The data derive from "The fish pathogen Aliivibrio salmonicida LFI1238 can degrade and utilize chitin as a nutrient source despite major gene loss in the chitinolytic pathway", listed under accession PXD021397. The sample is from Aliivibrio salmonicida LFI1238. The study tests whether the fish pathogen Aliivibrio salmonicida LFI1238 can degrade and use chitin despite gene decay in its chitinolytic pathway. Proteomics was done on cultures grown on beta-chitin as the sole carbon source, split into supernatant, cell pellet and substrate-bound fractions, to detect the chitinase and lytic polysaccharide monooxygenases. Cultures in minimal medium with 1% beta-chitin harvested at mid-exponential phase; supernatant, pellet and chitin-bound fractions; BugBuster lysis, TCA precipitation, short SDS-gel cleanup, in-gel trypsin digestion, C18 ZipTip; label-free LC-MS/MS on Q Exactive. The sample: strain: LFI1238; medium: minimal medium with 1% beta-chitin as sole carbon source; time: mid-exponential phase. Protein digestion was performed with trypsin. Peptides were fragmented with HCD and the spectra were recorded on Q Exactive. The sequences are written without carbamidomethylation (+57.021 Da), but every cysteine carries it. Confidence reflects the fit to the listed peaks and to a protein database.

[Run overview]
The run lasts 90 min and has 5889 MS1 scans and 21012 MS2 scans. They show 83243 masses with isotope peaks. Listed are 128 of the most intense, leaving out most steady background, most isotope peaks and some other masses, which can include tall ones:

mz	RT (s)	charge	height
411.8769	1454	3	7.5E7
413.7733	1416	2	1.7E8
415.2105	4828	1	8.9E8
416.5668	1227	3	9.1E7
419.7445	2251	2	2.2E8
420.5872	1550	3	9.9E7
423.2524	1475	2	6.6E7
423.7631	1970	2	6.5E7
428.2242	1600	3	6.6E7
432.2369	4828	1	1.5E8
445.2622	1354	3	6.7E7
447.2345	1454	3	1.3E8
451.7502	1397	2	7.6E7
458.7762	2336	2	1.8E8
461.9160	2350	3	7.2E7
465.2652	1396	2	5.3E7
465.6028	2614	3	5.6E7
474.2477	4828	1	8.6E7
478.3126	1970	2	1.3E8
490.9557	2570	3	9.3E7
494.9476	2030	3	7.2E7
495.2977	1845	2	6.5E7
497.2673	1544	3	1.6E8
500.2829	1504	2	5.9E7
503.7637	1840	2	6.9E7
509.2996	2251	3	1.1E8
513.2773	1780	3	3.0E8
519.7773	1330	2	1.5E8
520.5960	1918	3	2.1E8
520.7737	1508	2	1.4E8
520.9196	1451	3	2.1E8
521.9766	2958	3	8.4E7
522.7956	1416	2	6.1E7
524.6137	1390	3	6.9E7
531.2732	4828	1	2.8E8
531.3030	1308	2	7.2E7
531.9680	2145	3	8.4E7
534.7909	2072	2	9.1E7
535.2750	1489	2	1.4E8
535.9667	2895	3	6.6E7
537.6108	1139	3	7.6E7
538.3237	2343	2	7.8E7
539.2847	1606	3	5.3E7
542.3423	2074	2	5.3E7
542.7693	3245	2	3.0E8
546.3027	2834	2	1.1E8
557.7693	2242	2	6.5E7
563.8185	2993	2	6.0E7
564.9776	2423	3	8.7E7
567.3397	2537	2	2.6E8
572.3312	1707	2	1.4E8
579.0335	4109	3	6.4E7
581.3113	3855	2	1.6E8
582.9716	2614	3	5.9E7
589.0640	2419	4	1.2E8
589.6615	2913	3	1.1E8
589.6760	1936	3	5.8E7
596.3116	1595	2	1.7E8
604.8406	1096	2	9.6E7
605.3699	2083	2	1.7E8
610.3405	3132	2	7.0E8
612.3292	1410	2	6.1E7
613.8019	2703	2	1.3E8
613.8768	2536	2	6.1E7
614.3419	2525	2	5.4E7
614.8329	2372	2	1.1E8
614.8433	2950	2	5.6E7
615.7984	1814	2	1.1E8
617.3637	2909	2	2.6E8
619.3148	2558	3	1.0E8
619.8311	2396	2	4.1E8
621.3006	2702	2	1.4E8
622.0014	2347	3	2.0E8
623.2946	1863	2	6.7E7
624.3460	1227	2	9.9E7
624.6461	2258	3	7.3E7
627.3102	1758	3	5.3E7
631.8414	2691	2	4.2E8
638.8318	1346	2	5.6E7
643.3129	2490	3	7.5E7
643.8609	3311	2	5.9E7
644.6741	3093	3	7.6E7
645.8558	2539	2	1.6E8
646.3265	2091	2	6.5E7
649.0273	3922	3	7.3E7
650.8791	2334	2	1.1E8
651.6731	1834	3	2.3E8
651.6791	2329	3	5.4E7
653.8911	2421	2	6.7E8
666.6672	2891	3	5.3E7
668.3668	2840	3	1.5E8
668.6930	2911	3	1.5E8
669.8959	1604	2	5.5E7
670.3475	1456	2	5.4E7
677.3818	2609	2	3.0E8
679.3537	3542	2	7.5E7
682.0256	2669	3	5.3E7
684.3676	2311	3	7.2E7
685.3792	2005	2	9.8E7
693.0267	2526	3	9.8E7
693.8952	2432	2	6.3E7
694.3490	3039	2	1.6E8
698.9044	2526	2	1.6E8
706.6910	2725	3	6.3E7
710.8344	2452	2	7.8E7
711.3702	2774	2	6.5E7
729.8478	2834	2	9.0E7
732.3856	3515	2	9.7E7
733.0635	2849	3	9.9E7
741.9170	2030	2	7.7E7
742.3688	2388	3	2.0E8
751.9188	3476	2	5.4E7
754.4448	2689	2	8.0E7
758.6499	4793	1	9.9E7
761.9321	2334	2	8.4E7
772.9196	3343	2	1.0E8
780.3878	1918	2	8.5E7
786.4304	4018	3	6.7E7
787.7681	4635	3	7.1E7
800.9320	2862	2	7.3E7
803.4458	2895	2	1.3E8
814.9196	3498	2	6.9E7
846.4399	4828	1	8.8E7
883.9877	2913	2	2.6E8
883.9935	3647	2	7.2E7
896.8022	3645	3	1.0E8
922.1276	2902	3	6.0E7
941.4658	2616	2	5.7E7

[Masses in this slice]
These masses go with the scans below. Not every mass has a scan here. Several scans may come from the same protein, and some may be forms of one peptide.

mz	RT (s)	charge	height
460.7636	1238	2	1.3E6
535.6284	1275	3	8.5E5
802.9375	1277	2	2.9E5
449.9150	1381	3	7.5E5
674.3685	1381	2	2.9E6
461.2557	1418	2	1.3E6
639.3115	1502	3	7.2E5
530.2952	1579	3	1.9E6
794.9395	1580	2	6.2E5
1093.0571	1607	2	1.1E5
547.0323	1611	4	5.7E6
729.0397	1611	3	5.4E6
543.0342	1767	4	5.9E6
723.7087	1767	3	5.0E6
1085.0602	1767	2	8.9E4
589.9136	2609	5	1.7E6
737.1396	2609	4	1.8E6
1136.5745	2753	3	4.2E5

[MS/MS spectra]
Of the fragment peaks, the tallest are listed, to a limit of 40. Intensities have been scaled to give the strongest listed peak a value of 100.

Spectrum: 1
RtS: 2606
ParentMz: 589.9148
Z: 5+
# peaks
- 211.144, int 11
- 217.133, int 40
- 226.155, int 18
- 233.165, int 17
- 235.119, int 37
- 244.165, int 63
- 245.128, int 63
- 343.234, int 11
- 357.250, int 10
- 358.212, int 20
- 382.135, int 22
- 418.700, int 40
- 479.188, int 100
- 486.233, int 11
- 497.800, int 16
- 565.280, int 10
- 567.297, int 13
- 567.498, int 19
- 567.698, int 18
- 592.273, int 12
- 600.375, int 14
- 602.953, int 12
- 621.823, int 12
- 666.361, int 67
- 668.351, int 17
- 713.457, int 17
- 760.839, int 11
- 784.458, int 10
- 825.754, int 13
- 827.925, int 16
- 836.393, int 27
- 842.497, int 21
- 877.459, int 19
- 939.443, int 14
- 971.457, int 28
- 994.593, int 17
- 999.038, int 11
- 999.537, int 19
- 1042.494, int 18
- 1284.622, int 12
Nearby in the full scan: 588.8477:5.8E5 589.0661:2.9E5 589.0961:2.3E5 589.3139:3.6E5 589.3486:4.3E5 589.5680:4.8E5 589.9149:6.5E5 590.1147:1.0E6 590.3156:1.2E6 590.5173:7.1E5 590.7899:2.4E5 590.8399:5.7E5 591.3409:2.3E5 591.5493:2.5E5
Putative peptide: LPFIPHEDPRIWDSTDALELKEVPK 0.90
Assignments:
244.165	y2
343.234	y3
600.375	y5
713.457	y6
842.497	y7
999.038	y17++
666.361	y17+++
825.754	y21+++
567.297	y24^5
211.144	b2
358.212	b3
226.155	y2-H2O
382.135	internal HED
479.188	internal PHED
668.351	internal PRIWD
567.498	y24^5 M+1
567.698	y24^5 M+2
999.537	y17++ M+1

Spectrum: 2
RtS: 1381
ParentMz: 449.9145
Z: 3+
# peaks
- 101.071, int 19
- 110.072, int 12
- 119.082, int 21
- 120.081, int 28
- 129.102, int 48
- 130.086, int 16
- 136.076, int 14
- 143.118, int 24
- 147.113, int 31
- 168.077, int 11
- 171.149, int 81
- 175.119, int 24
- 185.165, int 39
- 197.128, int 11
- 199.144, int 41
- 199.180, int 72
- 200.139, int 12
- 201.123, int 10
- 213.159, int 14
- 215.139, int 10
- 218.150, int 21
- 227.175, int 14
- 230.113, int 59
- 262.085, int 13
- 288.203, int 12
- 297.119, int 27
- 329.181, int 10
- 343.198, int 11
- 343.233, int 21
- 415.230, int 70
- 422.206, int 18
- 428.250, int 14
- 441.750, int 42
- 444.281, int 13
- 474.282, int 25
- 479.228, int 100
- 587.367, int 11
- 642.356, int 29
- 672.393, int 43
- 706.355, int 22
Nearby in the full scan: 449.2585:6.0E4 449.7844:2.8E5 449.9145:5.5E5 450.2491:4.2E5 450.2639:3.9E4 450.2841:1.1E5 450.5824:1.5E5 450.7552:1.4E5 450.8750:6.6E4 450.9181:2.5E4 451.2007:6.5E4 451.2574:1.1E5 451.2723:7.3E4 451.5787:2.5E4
Putative peptide: VVTQLTGGLGGM[+15.9949]AK 0.99
Assignments:
147.113	y1
218.150	y2
422.206	y4
479.228	y5
706.355	y8
199.144	b2
428.250	b4
129.102	y1-H2O
130.086	y1-NH3
200.139	y2-H2O
201.123	y2-NH3
415.230	y5-CH4SO
642.356	y8-CH4SO
171.149	a2
262.085	internal GGM[+15.9949]
329.181	internal VTQ
343.198	internal TQL
101.071	Imm-Q

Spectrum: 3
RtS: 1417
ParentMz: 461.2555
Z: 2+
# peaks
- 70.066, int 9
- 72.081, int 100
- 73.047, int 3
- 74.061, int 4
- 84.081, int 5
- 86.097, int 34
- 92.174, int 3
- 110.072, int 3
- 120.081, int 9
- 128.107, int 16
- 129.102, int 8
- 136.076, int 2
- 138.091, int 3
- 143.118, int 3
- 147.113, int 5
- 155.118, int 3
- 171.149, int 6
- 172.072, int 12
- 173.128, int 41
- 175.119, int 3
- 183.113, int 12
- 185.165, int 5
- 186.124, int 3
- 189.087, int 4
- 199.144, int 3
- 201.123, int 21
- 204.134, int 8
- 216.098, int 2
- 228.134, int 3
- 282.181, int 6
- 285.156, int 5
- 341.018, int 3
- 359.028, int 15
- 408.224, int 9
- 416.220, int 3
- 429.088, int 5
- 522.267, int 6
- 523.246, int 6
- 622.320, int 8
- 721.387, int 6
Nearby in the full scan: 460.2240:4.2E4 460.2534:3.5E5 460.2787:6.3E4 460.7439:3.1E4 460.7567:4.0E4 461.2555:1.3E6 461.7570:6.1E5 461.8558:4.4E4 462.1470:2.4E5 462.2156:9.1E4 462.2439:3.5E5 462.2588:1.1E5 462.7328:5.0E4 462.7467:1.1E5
Putative peptide: VTVVN[+0.9840]GFGK 0.95
Assignments:
147.113	y1
204.134	y2
408.224	y4
523.246	y5
622.320	y6
721.387	y7
201.123	b2
129.102	y1-H2O
186.124	y2-H2O
183.113	b2-H2O
282.181	b3-H2O
173.128	a2
171.149	internal VV-CO
199.144	internal VV
72.081	Imm-V
74.061	Imm-T
84.081	Imm-K-NH3
120.081	Imm-F

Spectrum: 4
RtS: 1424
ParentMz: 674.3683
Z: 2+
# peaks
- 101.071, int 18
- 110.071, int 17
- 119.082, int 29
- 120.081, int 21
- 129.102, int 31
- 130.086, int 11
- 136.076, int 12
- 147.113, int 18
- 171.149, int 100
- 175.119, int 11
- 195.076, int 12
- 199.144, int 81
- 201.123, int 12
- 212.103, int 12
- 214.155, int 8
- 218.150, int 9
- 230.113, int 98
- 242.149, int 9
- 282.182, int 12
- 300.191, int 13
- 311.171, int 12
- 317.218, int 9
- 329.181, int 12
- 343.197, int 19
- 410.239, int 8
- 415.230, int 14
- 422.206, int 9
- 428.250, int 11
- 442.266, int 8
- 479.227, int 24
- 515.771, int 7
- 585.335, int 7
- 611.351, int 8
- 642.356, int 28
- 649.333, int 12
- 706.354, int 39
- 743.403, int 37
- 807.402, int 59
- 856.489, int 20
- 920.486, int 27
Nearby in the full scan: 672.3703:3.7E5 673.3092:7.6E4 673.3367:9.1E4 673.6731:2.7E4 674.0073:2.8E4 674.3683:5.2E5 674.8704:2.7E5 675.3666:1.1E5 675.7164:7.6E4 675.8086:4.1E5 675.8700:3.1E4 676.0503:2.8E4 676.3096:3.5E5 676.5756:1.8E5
The same neutral mass as scan 2, in a different charge state. The peaks in common include that scan's b2, b4, y1, y2, y4, y5 and y8.
Putative peptide: VVTQLTGGLGGM[+15.9949]AK 0.99
Assignments:
147.113	y1
218.150	y2
422.206	y4
479.227	y5
649.333	y7
706.354	y8
807.402	y9
920.486	y10
199.144	b2
300.191	b3
428.250	b4
129.102	y1-H2O
130.086	y1-NH3
201.123	y2-NH3
415.230	y5-CH4SO
585.335	y7-CH4SO
642.356	y8-CH4SO
743.403	y9-CH4SO
856.489	y10-CH4SO
515.771	y11-H2O++
282.182	b3-H2O
410.239	b4-H2O
171.149	a2
212.103	internal TQ-H2O
214.155	internal QL-CO
230.113	internal TQ
242.149	internal QL
311.171	internal VTQ-H2O
329.181	internal VTQ
343.197	internal TQL
442.266	internal VTQL
101.071	Imm-Q

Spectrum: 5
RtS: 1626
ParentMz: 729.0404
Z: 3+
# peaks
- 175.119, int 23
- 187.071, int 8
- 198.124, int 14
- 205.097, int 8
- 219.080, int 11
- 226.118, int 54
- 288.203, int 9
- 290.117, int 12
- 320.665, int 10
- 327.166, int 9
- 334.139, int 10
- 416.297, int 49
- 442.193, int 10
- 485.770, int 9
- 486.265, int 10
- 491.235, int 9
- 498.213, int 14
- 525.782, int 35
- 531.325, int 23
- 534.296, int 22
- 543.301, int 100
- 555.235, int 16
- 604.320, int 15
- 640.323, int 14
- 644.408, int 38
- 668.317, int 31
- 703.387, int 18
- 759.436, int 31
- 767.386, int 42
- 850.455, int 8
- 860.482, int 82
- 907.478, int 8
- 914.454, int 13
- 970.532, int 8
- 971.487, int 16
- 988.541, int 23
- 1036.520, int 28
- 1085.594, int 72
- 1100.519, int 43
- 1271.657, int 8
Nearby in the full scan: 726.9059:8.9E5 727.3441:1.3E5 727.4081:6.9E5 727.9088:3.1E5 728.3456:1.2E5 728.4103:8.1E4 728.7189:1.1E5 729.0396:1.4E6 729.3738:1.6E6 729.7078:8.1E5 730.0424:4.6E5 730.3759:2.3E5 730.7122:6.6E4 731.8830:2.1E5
Putative peptide: AM[+15.9949]AAHGIVFGEPQTDIDKIR 0.99
Assignments:
175.119	y1
288.203	y2
416.297	y3
531.325	y4
644.408	y5
759.436	y6
860.482	y7
988.541	y8
1085.594	y9
543.301	y9++
1271.657	y11
219.080	b2
290.117	b3
498.213	b5
555.235	b6
668.317	b7
767.386	b8
914.454	b9
1100.519	b11
970.532	y8-H2O
485.770	y8-H2O++
486.265	y8-NH3++
534.296	y9-H2O++
226.118	b3-CH4SO
491.235	b6-CH4SO
604.320	b7-CH4SO
703.387	b8-CH4SO
850.455	b9-CH4SO
907.478	b10-CH4SO
1036.520	b11-CH4SO
640.323	a7
187.071	internal GE
205.097	internal FG
327.166	internal PQT
334.139	internal FGE
442.193	internal PQTD

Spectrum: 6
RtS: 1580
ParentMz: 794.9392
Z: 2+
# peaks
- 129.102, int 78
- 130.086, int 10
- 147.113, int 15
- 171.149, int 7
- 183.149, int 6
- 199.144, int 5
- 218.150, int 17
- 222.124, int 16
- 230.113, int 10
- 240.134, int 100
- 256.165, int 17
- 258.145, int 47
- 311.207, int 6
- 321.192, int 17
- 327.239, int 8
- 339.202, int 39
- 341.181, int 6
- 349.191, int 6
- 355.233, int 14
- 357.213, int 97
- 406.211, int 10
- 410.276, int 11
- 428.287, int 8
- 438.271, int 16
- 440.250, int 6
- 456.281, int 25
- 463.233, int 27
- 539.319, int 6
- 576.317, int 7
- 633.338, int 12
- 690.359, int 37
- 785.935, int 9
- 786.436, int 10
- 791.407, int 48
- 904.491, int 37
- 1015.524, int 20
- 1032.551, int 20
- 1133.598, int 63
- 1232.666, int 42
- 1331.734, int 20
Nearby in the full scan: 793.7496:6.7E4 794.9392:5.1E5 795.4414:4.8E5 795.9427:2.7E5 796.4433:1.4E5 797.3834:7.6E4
Putative peptide: EKVVTQLTGGLGGMAK 0.99
Assignments:
147.113	y1
218.150	y2
349.191	y3
406.211	y4
463.233	y5
576.317	y6
633.338	y7
690.359	y8
791.407	y9
904.491	y10
1032.551	y11
1133.598	y12
1232.666	y13
1331.734	y14
258.145	b2
357.213	b3
456.281	b4
129.102	y1-H2O
130.086	y1-NH3
1015.524	y11-NH3
240.134	b2-H2O
339.202	b3-H2O
438.271	b4-H2O
539.319	b5-H2O
428.287	a4
785.935	prec-H2O++
171.149	internal VV-CO
199.144	internal VV
230.113	internal TQ
327.239	internal KVV
786.436	prec-H2O++ M+1

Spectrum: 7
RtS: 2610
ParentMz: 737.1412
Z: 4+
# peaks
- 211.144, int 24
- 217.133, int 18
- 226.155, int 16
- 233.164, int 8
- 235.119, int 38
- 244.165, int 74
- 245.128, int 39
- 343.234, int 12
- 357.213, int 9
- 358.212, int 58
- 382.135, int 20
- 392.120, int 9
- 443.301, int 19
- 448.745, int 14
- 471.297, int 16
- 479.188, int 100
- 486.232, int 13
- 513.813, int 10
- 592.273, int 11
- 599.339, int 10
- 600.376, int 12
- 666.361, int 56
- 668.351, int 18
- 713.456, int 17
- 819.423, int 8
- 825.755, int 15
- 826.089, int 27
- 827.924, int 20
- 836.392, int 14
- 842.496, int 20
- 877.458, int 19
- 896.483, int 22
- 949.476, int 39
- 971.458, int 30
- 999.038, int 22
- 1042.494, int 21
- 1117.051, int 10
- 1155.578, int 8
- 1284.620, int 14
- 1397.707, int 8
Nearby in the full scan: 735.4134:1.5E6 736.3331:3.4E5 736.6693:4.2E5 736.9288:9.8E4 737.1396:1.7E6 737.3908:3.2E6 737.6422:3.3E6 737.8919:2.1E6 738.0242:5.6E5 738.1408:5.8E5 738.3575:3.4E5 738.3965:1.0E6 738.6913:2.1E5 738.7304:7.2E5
Same neutral mass as scan 1, at another charge and at about the same time. Shared peaks include that scan's y2, y3, y5, y6, y7, y17++, y17+++ and y21+++.
Putative peptide: LPFIPHEDPRIWDSTDALELKEVPK 0.90
Assignments:
244.165	y2
343.234	y3
600.376	y5
713.456	y6
842.496	y7
513.813	y9++
999.038	y17++
666.361	y17+++
825.755	y21+++
211.144	b2
358.212	b3
471.297	b4
949.476	b8
1117.051	b19++
226.155	y2-H2O
443.301	a4
217.133	internal PF-CO
235.119	internal PH
245.128	internal PF
357.213	internal KEV
382.135	internal HED
479.188	internal PHED
668.351	internal PRIWD
826.089	y21+++ M+1

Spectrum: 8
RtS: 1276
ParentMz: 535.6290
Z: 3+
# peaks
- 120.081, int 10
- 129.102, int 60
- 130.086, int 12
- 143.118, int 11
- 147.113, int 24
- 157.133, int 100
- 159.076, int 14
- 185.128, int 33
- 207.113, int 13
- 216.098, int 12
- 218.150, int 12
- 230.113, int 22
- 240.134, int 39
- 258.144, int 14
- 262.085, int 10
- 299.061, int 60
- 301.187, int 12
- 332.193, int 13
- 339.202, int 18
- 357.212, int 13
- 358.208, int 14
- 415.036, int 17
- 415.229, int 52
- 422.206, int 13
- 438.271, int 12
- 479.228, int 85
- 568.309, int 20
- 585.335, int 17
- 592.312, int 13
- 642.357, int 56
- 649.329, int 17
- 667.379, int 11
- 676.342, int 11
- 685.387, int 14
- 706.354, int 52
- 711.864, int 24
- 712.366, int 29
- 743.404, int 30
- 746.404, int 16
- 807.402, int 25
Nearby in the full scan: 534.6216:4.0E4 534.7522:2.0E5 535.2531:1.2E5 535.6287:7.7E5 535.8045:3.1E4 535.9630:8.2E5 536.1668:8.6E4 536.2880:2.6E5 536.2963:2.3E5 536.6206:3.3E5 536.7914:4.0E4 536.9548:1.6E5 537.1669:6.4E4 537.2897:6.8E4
Relative to scan 6, the neutral mass is about 16.00 Da heavier. The peaks in common include that scan's b2, b3, y1 and y2. Moved by the same mass: that scan's y4 to 422.206, y5 to 479.228, y6 to 592.312, y7 to 649.329, y8 to 706.354.
Putative peptide: EKVVTQLTGGLGGM[+15.9949]AK 0.99
Assignments:
147.113	y1
218.150	y2
422.206	y4
479.228	y5
592.312	y6
649.329	y7
706.354	y8
807.402	y9
258.144	b2
357.212	b3
685.387	b6
129.102	y1-H2O
130.086	y1-NH3
301.187	y3-CH4SO
358.208	y4-CH4SO
415.229	y5-CH4SO
585.335	y7-CH4SO
642.357	y8-CH4SO
743.404	y9-CH4SO
240.134	b2-H2O
339.202	b3-H2O
438.271	b4-H2O
667.379	b6-H2O
216.098	internal TGG
262.085	internal GGM[+15.9949]

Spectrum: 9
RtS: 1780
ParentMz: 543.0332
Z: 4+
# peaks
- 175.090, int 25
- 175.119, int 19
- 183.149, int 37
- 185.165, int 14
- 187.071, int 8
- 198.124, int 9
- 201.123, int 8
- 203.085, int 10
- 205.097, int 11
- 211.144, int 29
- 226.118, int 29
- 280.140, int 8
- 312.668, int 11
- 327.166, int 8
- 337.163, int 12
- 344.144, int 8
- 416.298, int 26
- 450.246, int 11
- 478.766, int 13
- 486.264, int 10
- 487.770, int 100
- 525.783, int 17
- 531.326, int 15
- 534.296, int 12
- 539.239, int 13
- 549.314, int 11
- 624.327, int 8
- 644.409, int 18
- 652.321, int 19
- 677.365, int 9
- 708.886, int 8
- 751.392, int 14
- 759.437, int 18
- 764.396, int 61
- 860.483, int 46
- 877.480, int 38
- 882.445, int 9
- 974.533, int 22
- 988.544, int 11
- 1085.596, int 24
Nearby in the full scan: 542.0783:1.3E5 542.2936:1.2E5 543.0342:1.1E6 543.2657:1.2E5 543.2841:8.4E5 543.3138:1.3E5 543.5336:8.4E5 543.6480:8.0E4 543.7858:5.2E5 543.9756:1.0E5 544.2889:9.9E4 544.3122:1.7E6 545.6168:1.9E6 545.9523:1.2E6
Compared with scan 5, this peptide measures about 16.00 Da lighter. Shared peaks include scan 5's y1, y3, y4, y5, y6, y7, y8 and y9. Shifted by that mass: that scan's b2 to 203.085, b6 to 539.239, b7 to 652.321, b8 to 751.392.
Putative peptide: AMAAHGIVFGEPQTDIDKIR 0.99
Assignments:
175.119	y1
416.298	y3
531.326	y4
644.409	y5
759.437	y6
860.483	y7
988.544	y8
1085.596	y9
203.085	b2
539.239	b6
652.321	b7
751.392	b8
486.264	y8-NH3++
534.296	y9-H2O++
175.090	a2
624.327	a7
280.140	internal AAH
327.166	internal PQT
337.163	internal AAHG
344.144	internal DID

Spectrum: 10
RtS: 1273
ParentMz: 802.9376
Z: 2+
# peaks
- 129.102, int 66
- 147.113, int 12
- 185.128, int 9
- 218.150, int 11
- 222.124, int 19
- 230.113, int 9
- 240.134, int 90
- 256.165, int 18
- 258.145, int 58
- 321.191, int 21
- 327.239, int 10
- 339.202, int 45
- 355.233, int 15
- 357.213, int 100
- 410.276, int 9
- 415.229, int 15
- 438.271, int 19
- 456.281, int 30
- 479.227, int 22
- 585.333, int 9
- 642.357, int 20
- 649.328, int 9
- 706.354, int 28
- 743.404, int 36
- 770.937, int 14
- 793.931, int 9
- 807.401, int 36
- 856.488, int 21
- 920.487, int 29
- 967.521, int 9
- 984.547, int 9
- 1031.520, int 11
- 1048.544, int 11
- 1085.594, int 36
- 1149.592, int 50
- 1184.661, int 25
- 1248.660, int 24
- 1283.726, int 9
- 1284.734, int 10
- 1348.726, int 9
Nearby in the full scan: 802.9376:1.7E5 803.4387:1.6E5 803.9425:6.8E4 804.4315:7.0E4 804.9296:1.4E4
The same neutral mass as scan 8, in a different charge state and at about the same time. Shared peaks include that scan's b2, b3, y1, y2, y5, y7, y8 and y9.
Putative peptide: EKVVTQLTGGLGGM[+15.9949]AK 0.99
Assignments:
147.113	y1
218.150	y2
479.227	y5
649.328	y7
706.354	y8
807.401	y9
920.487	y10
1048.544	y11
1149.592	y12
1248.660	y13
258.145	b2
357.213	b3
456.281	b4
129.102	y1-H2O
415.229	y5-CH4SO
585.333	y7-CH4SO
642.357	y8-CH4SO
743.404	y9-CH4SO
856.488	y10-CH4SO
984.547	y11-CH4SO
1031.520	y11-NH3
1085.594	y12-CH4SO
1184.661	y13-CH4SO
1283.726	y14-CH4SO
240.134	b2-H2O
339.202	b3-H2O
438.271	b4-H2O
770.937	prec-CH4SO++
793.931	prec-H2O++
230.113	internal TQ
327.239	internal KVV
1284.734	y14-CH4SO M+1

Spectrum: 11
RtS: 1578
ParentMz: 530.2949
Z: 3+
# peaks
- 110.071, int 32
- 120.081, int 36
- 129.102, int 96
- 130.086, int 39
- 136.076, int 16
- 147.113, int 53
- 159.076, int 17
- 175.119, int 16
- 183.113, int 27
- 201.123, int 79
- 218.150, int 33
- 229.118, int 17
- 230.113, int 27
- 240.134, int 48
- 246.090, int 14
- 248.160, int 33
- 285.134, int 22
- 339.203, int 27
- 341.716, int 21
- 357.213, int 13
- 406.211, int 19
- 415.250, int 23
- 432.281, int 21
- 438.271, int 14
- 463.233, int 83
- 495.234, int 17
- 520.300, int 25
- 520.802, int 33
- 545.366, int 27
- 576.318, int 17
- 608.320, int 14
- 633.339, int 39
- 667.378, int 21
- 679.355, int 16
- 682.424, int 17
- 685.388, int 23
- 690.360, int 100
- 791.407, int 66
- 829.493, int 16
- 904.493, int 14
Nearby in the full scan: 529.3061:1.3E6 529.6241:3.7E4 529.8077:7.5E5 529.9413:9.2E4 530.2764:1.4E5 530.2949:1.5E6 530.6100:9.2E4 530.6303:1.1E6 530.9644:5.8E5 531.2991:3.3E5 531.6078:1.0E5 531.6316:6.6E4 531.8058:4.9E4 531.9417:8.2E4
Same neutral mass as scan 6, at another charge and at about the same time. Shared peaks include that scan's y2, y4, y5, y6, y7, y8, y9 and y10.
Putative peptide: EKVVTQLTGGLGGMAK 0.99
Assignments:
147.113	y1
218.150	y2
406.211	y4
463.233	y5
576.318	y6
633.339	y7
690.360	y8
791.407	y9
904.493	y10
357.213	b3
685.388	b6
129.102	y1-H2O
130.086	y1-NH3
201.123	y2-NH3
608.320	y13-NH3++
240.134	b2-H2O
339.203	b3-H2O
438.271	b4-H2O
667.378	b6-H2O
159.076	internal TG
230.113	internal TQ
246.090	internal GGM
Probable co-eluting peptide: EVFHIALTK (2+), giving b2 229.118, y2 248.160, y4 432.281, y5 545.366, y6 682.424, y7 829.493

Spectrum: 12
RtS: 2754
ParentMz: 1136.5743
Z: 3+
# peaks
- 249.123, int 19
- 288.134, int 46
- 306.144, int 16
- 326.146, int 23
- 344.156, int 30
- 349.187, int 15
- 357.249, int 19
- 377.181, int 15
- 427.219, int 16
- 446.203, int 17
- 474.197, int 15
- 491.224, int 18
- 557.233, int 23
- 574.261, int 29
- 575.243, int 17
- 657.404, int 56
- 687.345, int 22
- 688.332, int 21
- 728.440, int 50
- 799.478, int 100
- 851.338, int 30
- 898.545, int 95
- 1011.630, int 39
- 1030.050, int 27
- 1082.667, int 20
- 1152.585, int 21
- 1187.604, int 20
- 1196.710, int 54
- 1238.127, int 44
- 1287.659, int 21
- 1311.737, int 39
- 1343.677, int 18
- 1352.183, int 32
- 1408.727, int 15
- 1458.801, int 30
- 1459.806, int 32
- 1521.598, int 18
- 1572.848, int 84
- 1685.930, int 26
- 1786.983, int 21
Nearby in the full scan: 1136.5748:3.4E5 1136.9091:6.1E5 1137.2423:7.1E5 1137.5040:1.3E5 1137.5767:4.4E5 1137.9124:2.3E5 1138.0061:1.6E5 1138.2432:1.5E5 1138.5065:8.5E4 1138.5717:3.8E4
Putative peptide: FTGANTIEVTAEDGNTTINFDNAIVAAGSRPIK 0.99
Assignments:
357.249	y3
657.404	y6
728.440	y7
799.478	y8
898.545	y9
1011.630	y10
1082.667	y11
1196.710	y12
1311.737	y13
1458.801	y14
1572.848	y15
1685.930	y16
1786.983	y17
1030.050	y20++
1187.604	y23++
1238.127	y24++
1287.659	y25++
1352.183	y26++
1408.727	y27++
249.123	b2
306.144	b3
377.181	b4
491.224	b5
1343.677	y26-NH3++
288.134	b3-H2O
474.197	b5-NH3
574.261	b6-H2O
575.243	b6-NH3
687.345	b7-H2O
688.332	b7-NH3
349.187	a4
344.156	internal TGAN
1459.806	y14 M+1

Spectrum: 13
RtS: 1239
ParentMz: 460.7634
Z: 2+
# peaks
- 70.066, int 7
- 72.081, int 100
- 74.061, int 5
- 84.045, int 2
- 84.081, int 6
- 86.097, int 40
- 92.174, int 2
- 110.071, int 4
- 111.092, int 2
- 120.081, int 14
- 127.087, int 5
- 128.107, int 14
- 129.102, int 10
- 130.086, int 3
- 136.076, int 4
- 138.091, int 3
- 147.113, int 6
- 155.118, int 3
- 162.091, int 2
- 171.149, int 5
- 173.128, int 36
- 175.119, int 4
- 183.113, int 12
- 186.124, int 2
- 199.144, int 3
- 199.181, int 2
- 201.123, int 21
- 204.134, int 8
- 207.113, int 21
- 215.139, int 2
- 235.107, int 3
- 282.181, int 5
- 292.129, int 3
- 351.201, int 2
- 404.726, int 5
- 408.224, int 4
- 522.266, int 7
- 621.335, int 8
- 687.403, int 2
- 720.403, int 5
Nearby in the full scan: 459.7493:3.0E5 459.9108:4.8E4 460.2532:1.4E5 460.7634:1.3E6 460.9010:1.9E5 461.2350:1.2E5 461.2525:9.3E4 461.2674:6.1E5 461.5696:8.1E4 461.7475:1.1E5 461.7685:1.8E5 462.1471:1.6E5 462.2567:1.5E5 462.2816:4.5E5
Against scan 3, the neutral mass is about 0.98 Da lighter. Shared peaks include scan 3's b2, y1, y2 and y4. Moved by the same mass: scan 3's y5 to 522.266, y6 to 621.335, y7 to 720.403.
Putative peptide: VTVVNGFGK 0.99
Assignments:
147.113	y1
204.134	y2
351.201	y3
408.224	y4
522.266	y5
621.335	y6
720.403	y7
201.123	b2
129.102	y1-H2O
130.086	y1-NH3
186.124	y2-H2O
183.113	b2-H2O
282.181	b3-H2O
173.128	a2
171.149	internal VV-CO
199.144	internal VV
72.081	Imm-V
74.061	Imm-T
84.081	Imm-K-NH3
120.081	Imm-F

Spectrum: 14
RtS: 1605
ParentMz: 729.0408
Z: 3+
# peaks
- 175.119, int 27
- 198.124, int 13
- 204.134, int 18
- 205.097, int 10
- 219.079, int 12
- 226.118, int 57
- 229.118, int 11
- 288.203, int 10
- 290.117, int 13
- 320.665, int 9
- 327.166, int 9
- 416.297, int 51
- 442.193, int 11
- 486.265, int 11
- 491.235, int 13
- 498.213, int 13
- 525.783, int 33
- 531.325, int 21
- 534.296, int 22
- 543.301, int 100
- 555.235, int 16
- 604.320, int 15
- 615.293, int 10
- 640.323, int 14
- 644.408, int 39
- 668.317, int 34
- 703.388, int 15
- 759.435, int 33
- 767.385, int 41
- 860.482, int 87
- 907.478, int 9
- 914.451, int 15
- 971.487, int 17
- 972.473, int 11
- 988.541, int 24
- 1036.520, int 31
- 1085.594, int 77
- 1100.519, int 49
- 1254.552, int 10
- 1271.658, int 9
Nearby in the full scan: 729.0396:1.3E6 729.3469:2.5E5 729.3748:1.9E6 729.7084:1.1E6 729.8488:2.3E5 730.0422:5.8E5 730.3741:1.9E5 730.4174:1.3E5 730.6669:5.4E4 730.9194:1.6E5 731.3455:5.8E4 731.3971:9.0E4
Same precursor as scan 5 and at about the same time. Recurring here: scan 5's y4, y5, y6, y7, y8, y9, y9++ and y11.
Putative peptide: AM[+15.9949]AAHGIVFGEPQTDIDKIR 0.99
Assignments:
175.119	y1
288.203	y2
416.297	y3
531.325	y4
644.408	y5
759.435	y6
860.482	y7
988.541	y8
1085.594	y9
543.301	y9++
1271.658	y11
219.079	b2
290.117	b3
498.213	b5
555.235	b6
668.317	b7
767.385	b8
914.451	b9
1100.519	b11
486.265	y8-NH3++
534.296	y9-H2O++
226.118	b3-CH4SO
491.235	b6-CH4SO
604.320	b7-CH4SO
703.388	b8-CH4SO
907.478	b10-CH4SO
1036.520	b11-CH4SO
640.323	a7
205.097	internal FG
229.118	internal DI
327.166	internal PQT
442.193	internal PQTD

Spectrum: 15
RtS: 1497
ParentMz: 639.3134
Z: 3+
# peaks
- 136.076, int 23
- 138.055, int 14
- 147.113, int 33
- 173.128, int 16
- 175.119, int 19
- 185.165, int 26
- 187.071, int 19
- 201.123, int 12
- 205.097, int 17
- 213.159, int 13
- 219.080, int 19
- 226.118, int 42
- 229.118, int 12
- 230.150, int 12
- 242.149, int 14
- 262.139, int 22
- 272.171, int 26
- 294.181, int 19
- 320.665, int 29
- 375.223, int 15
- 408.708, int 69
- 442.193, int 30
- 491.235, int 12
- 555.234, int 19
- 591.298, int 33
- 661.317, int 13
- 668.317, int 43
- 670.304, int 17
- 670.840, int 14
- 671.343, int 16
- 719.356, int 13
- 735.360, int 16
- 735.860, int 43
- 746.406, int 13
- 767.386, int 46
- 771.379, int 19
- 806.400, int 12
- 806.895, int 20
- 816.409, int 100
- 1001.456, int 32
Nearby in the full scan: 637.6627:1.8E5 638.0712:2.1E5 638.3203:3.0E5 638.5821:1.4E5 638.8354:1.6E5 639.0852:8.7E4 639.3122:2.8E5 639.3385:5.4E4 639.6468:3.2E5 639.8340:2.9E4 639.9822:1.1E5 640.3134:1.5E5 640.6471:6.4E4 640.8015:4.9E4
Relative to scan 5, the neutral mass is about 269.18 Da lighter. Shared peaks include scan 5's b2, b6, b7 and b8. Moved by the same mass: that scan's y3 to 147.113 (y1 here), y4 to 262.139 (y2 here), y5 to 375.223 (y3 here), y7 to 591.298 (y5 here), y8 to 719.356 (y6 here).
Putative peptide: AM[+15.9949]AAHGIVFGEPQTDIDK 0.99
Assignments:
147.113	y1
262.139	y2
375.223	y3
591.298	y5
719.356	y6
816.409	y7
408.708	y7++
219.080	b2
555.234	b6
668.317	b7
767.386	b8
226.118	b3-CH4SO
491.235	b6-CH4SO
185.165	internal IV-CO
187.071	internal GE
201.123	internal DI-CO
205.097	internal FG
213.159	internal IV
229.118	internal DI
442.193	internal PQTD
670.304	internal PQTDID

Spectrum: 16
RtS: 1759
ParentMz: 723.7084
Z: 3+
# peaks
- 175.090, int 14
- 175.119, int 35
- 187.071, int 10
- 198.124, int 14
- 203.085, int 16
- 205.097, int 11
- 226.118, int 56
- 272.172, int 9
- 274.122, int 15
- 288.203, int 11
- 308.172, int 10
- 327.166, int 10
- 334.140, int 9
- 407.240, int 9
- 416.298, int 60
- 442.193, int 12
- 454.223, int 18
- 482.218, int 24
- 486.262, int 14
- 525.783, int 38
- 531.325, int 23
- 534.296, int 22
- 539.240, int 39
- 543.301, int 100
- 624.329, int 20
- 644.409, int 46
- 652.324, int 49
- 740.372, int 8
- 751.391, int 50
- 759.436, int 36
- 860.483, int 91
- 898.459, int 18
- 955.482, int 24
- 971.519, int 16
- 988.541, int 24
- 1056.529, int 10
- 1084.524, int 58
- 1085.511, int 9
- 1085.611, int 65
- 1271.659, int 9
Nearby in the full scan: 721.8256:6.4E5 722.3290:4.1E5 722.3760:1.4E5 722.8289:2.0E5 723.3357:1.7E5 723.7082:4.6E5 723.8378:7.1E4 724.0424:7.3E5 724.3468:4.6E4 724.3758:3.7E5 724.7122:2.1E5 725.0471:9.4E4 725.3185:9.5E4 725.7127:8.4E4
Same neutral mass as scan 9, at another charge and at about the same time. Recurring here: scan 9's b8, y1, y3, y4, y5, y6, y7 and y8.
Putative peptide: AMAAHGIVFGEPQTDIDKIR 0.99
Assignments:
175.119	y1
288.203	y2
416.298	y3
531.325	y4
644.409	y5
759.436	y6
860.483	y7
988.541	y8
543.301	y9++
1271.659	y11
203.085	b2
274.122	b3
482.218	b5
539.240	b6
652.324	b7
751.391	b8
898.459	b9
955.482	b10
1084.524	b11
971.519	y8-NH3
486.262	y8-NH3++
534.296	y9-H2O++
175.090	a2
454.223	a5
624.329	a7
1056.529	a11
187.071	internal GE
198.124	internal PQ-CO
205.097	internal FG
226.118	internal PQ
308.172	internal HGI
327.166	internal PQT
334.140	internal FGE
407.240	internal HGIV
442.193	internal PQTD

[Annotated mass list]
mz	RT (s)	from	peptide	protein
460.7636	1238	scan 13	VTVVNGFGK	lpdA
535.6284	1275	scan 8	EKVVTQLTGGLGGM[+15.9949]AK	lpdA
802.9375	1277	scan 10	EKVVTQLTGGLGGM[+15.9949]AK	lpdA
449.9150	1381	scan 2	VVTQLTGGLGGM[+15.9949]AK	lpdA
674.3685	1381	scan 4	VVTQLTGGLGGM[+15.9949]AK	lpdA
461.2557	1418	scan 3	VTVVN[+0.9840]GFGK	lpdA
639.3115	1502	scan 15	AM[+15.9949]AAHGIVFGEPQTDIDK	lpdA
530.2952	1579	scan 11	EKVVTQLTGGLGGMAK	lpdA
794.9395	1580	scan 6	EKVVTQLTGGLGGMAK	lpdA
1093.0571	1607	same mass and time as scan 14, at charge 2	AM[+15.9949]AAHGIVFGEPQTDIDKIR	lpdA
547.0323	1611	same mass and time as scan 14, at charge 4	AM[+15.9949]AAHGIVFGEPQTDIDKIR	lpdA
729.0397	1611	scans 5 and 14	AM[+15.9949]AAHGIVFGEPQTDIDKIR	lpdA
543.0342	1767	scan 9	AMAAHGIVFGEPQTDIDKIR	lpdA
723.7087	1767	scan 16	AMAAHGIVFGEPQTDIDKIR	lpdA
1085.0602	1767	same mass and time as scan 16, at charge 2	AMAAHGIVFGEPQTDIDKIR	lpdA
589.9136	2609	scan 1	LPFIPHEDPRIWDSTDALELKEVPK	lpdA
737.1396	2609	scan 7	LPFIPHEDPRIWDSTDALELKEVPK	lpdA
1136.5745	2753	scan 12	FTGANTIEVTAEDGNTTINFDNAIVAAGSRPIK	lpdA

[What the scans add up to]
- Scans 1, 2, 3, 4, 5, 6, 7, 8, 9, 10, 11, 12, 13, 14, 15 and 16: 7 peptides of Dihydrolipoyl dehydrogenase (lpdA, B6ELF5). These scans cover residues 68-87, 91-106 and 110-176 of its 475 residues.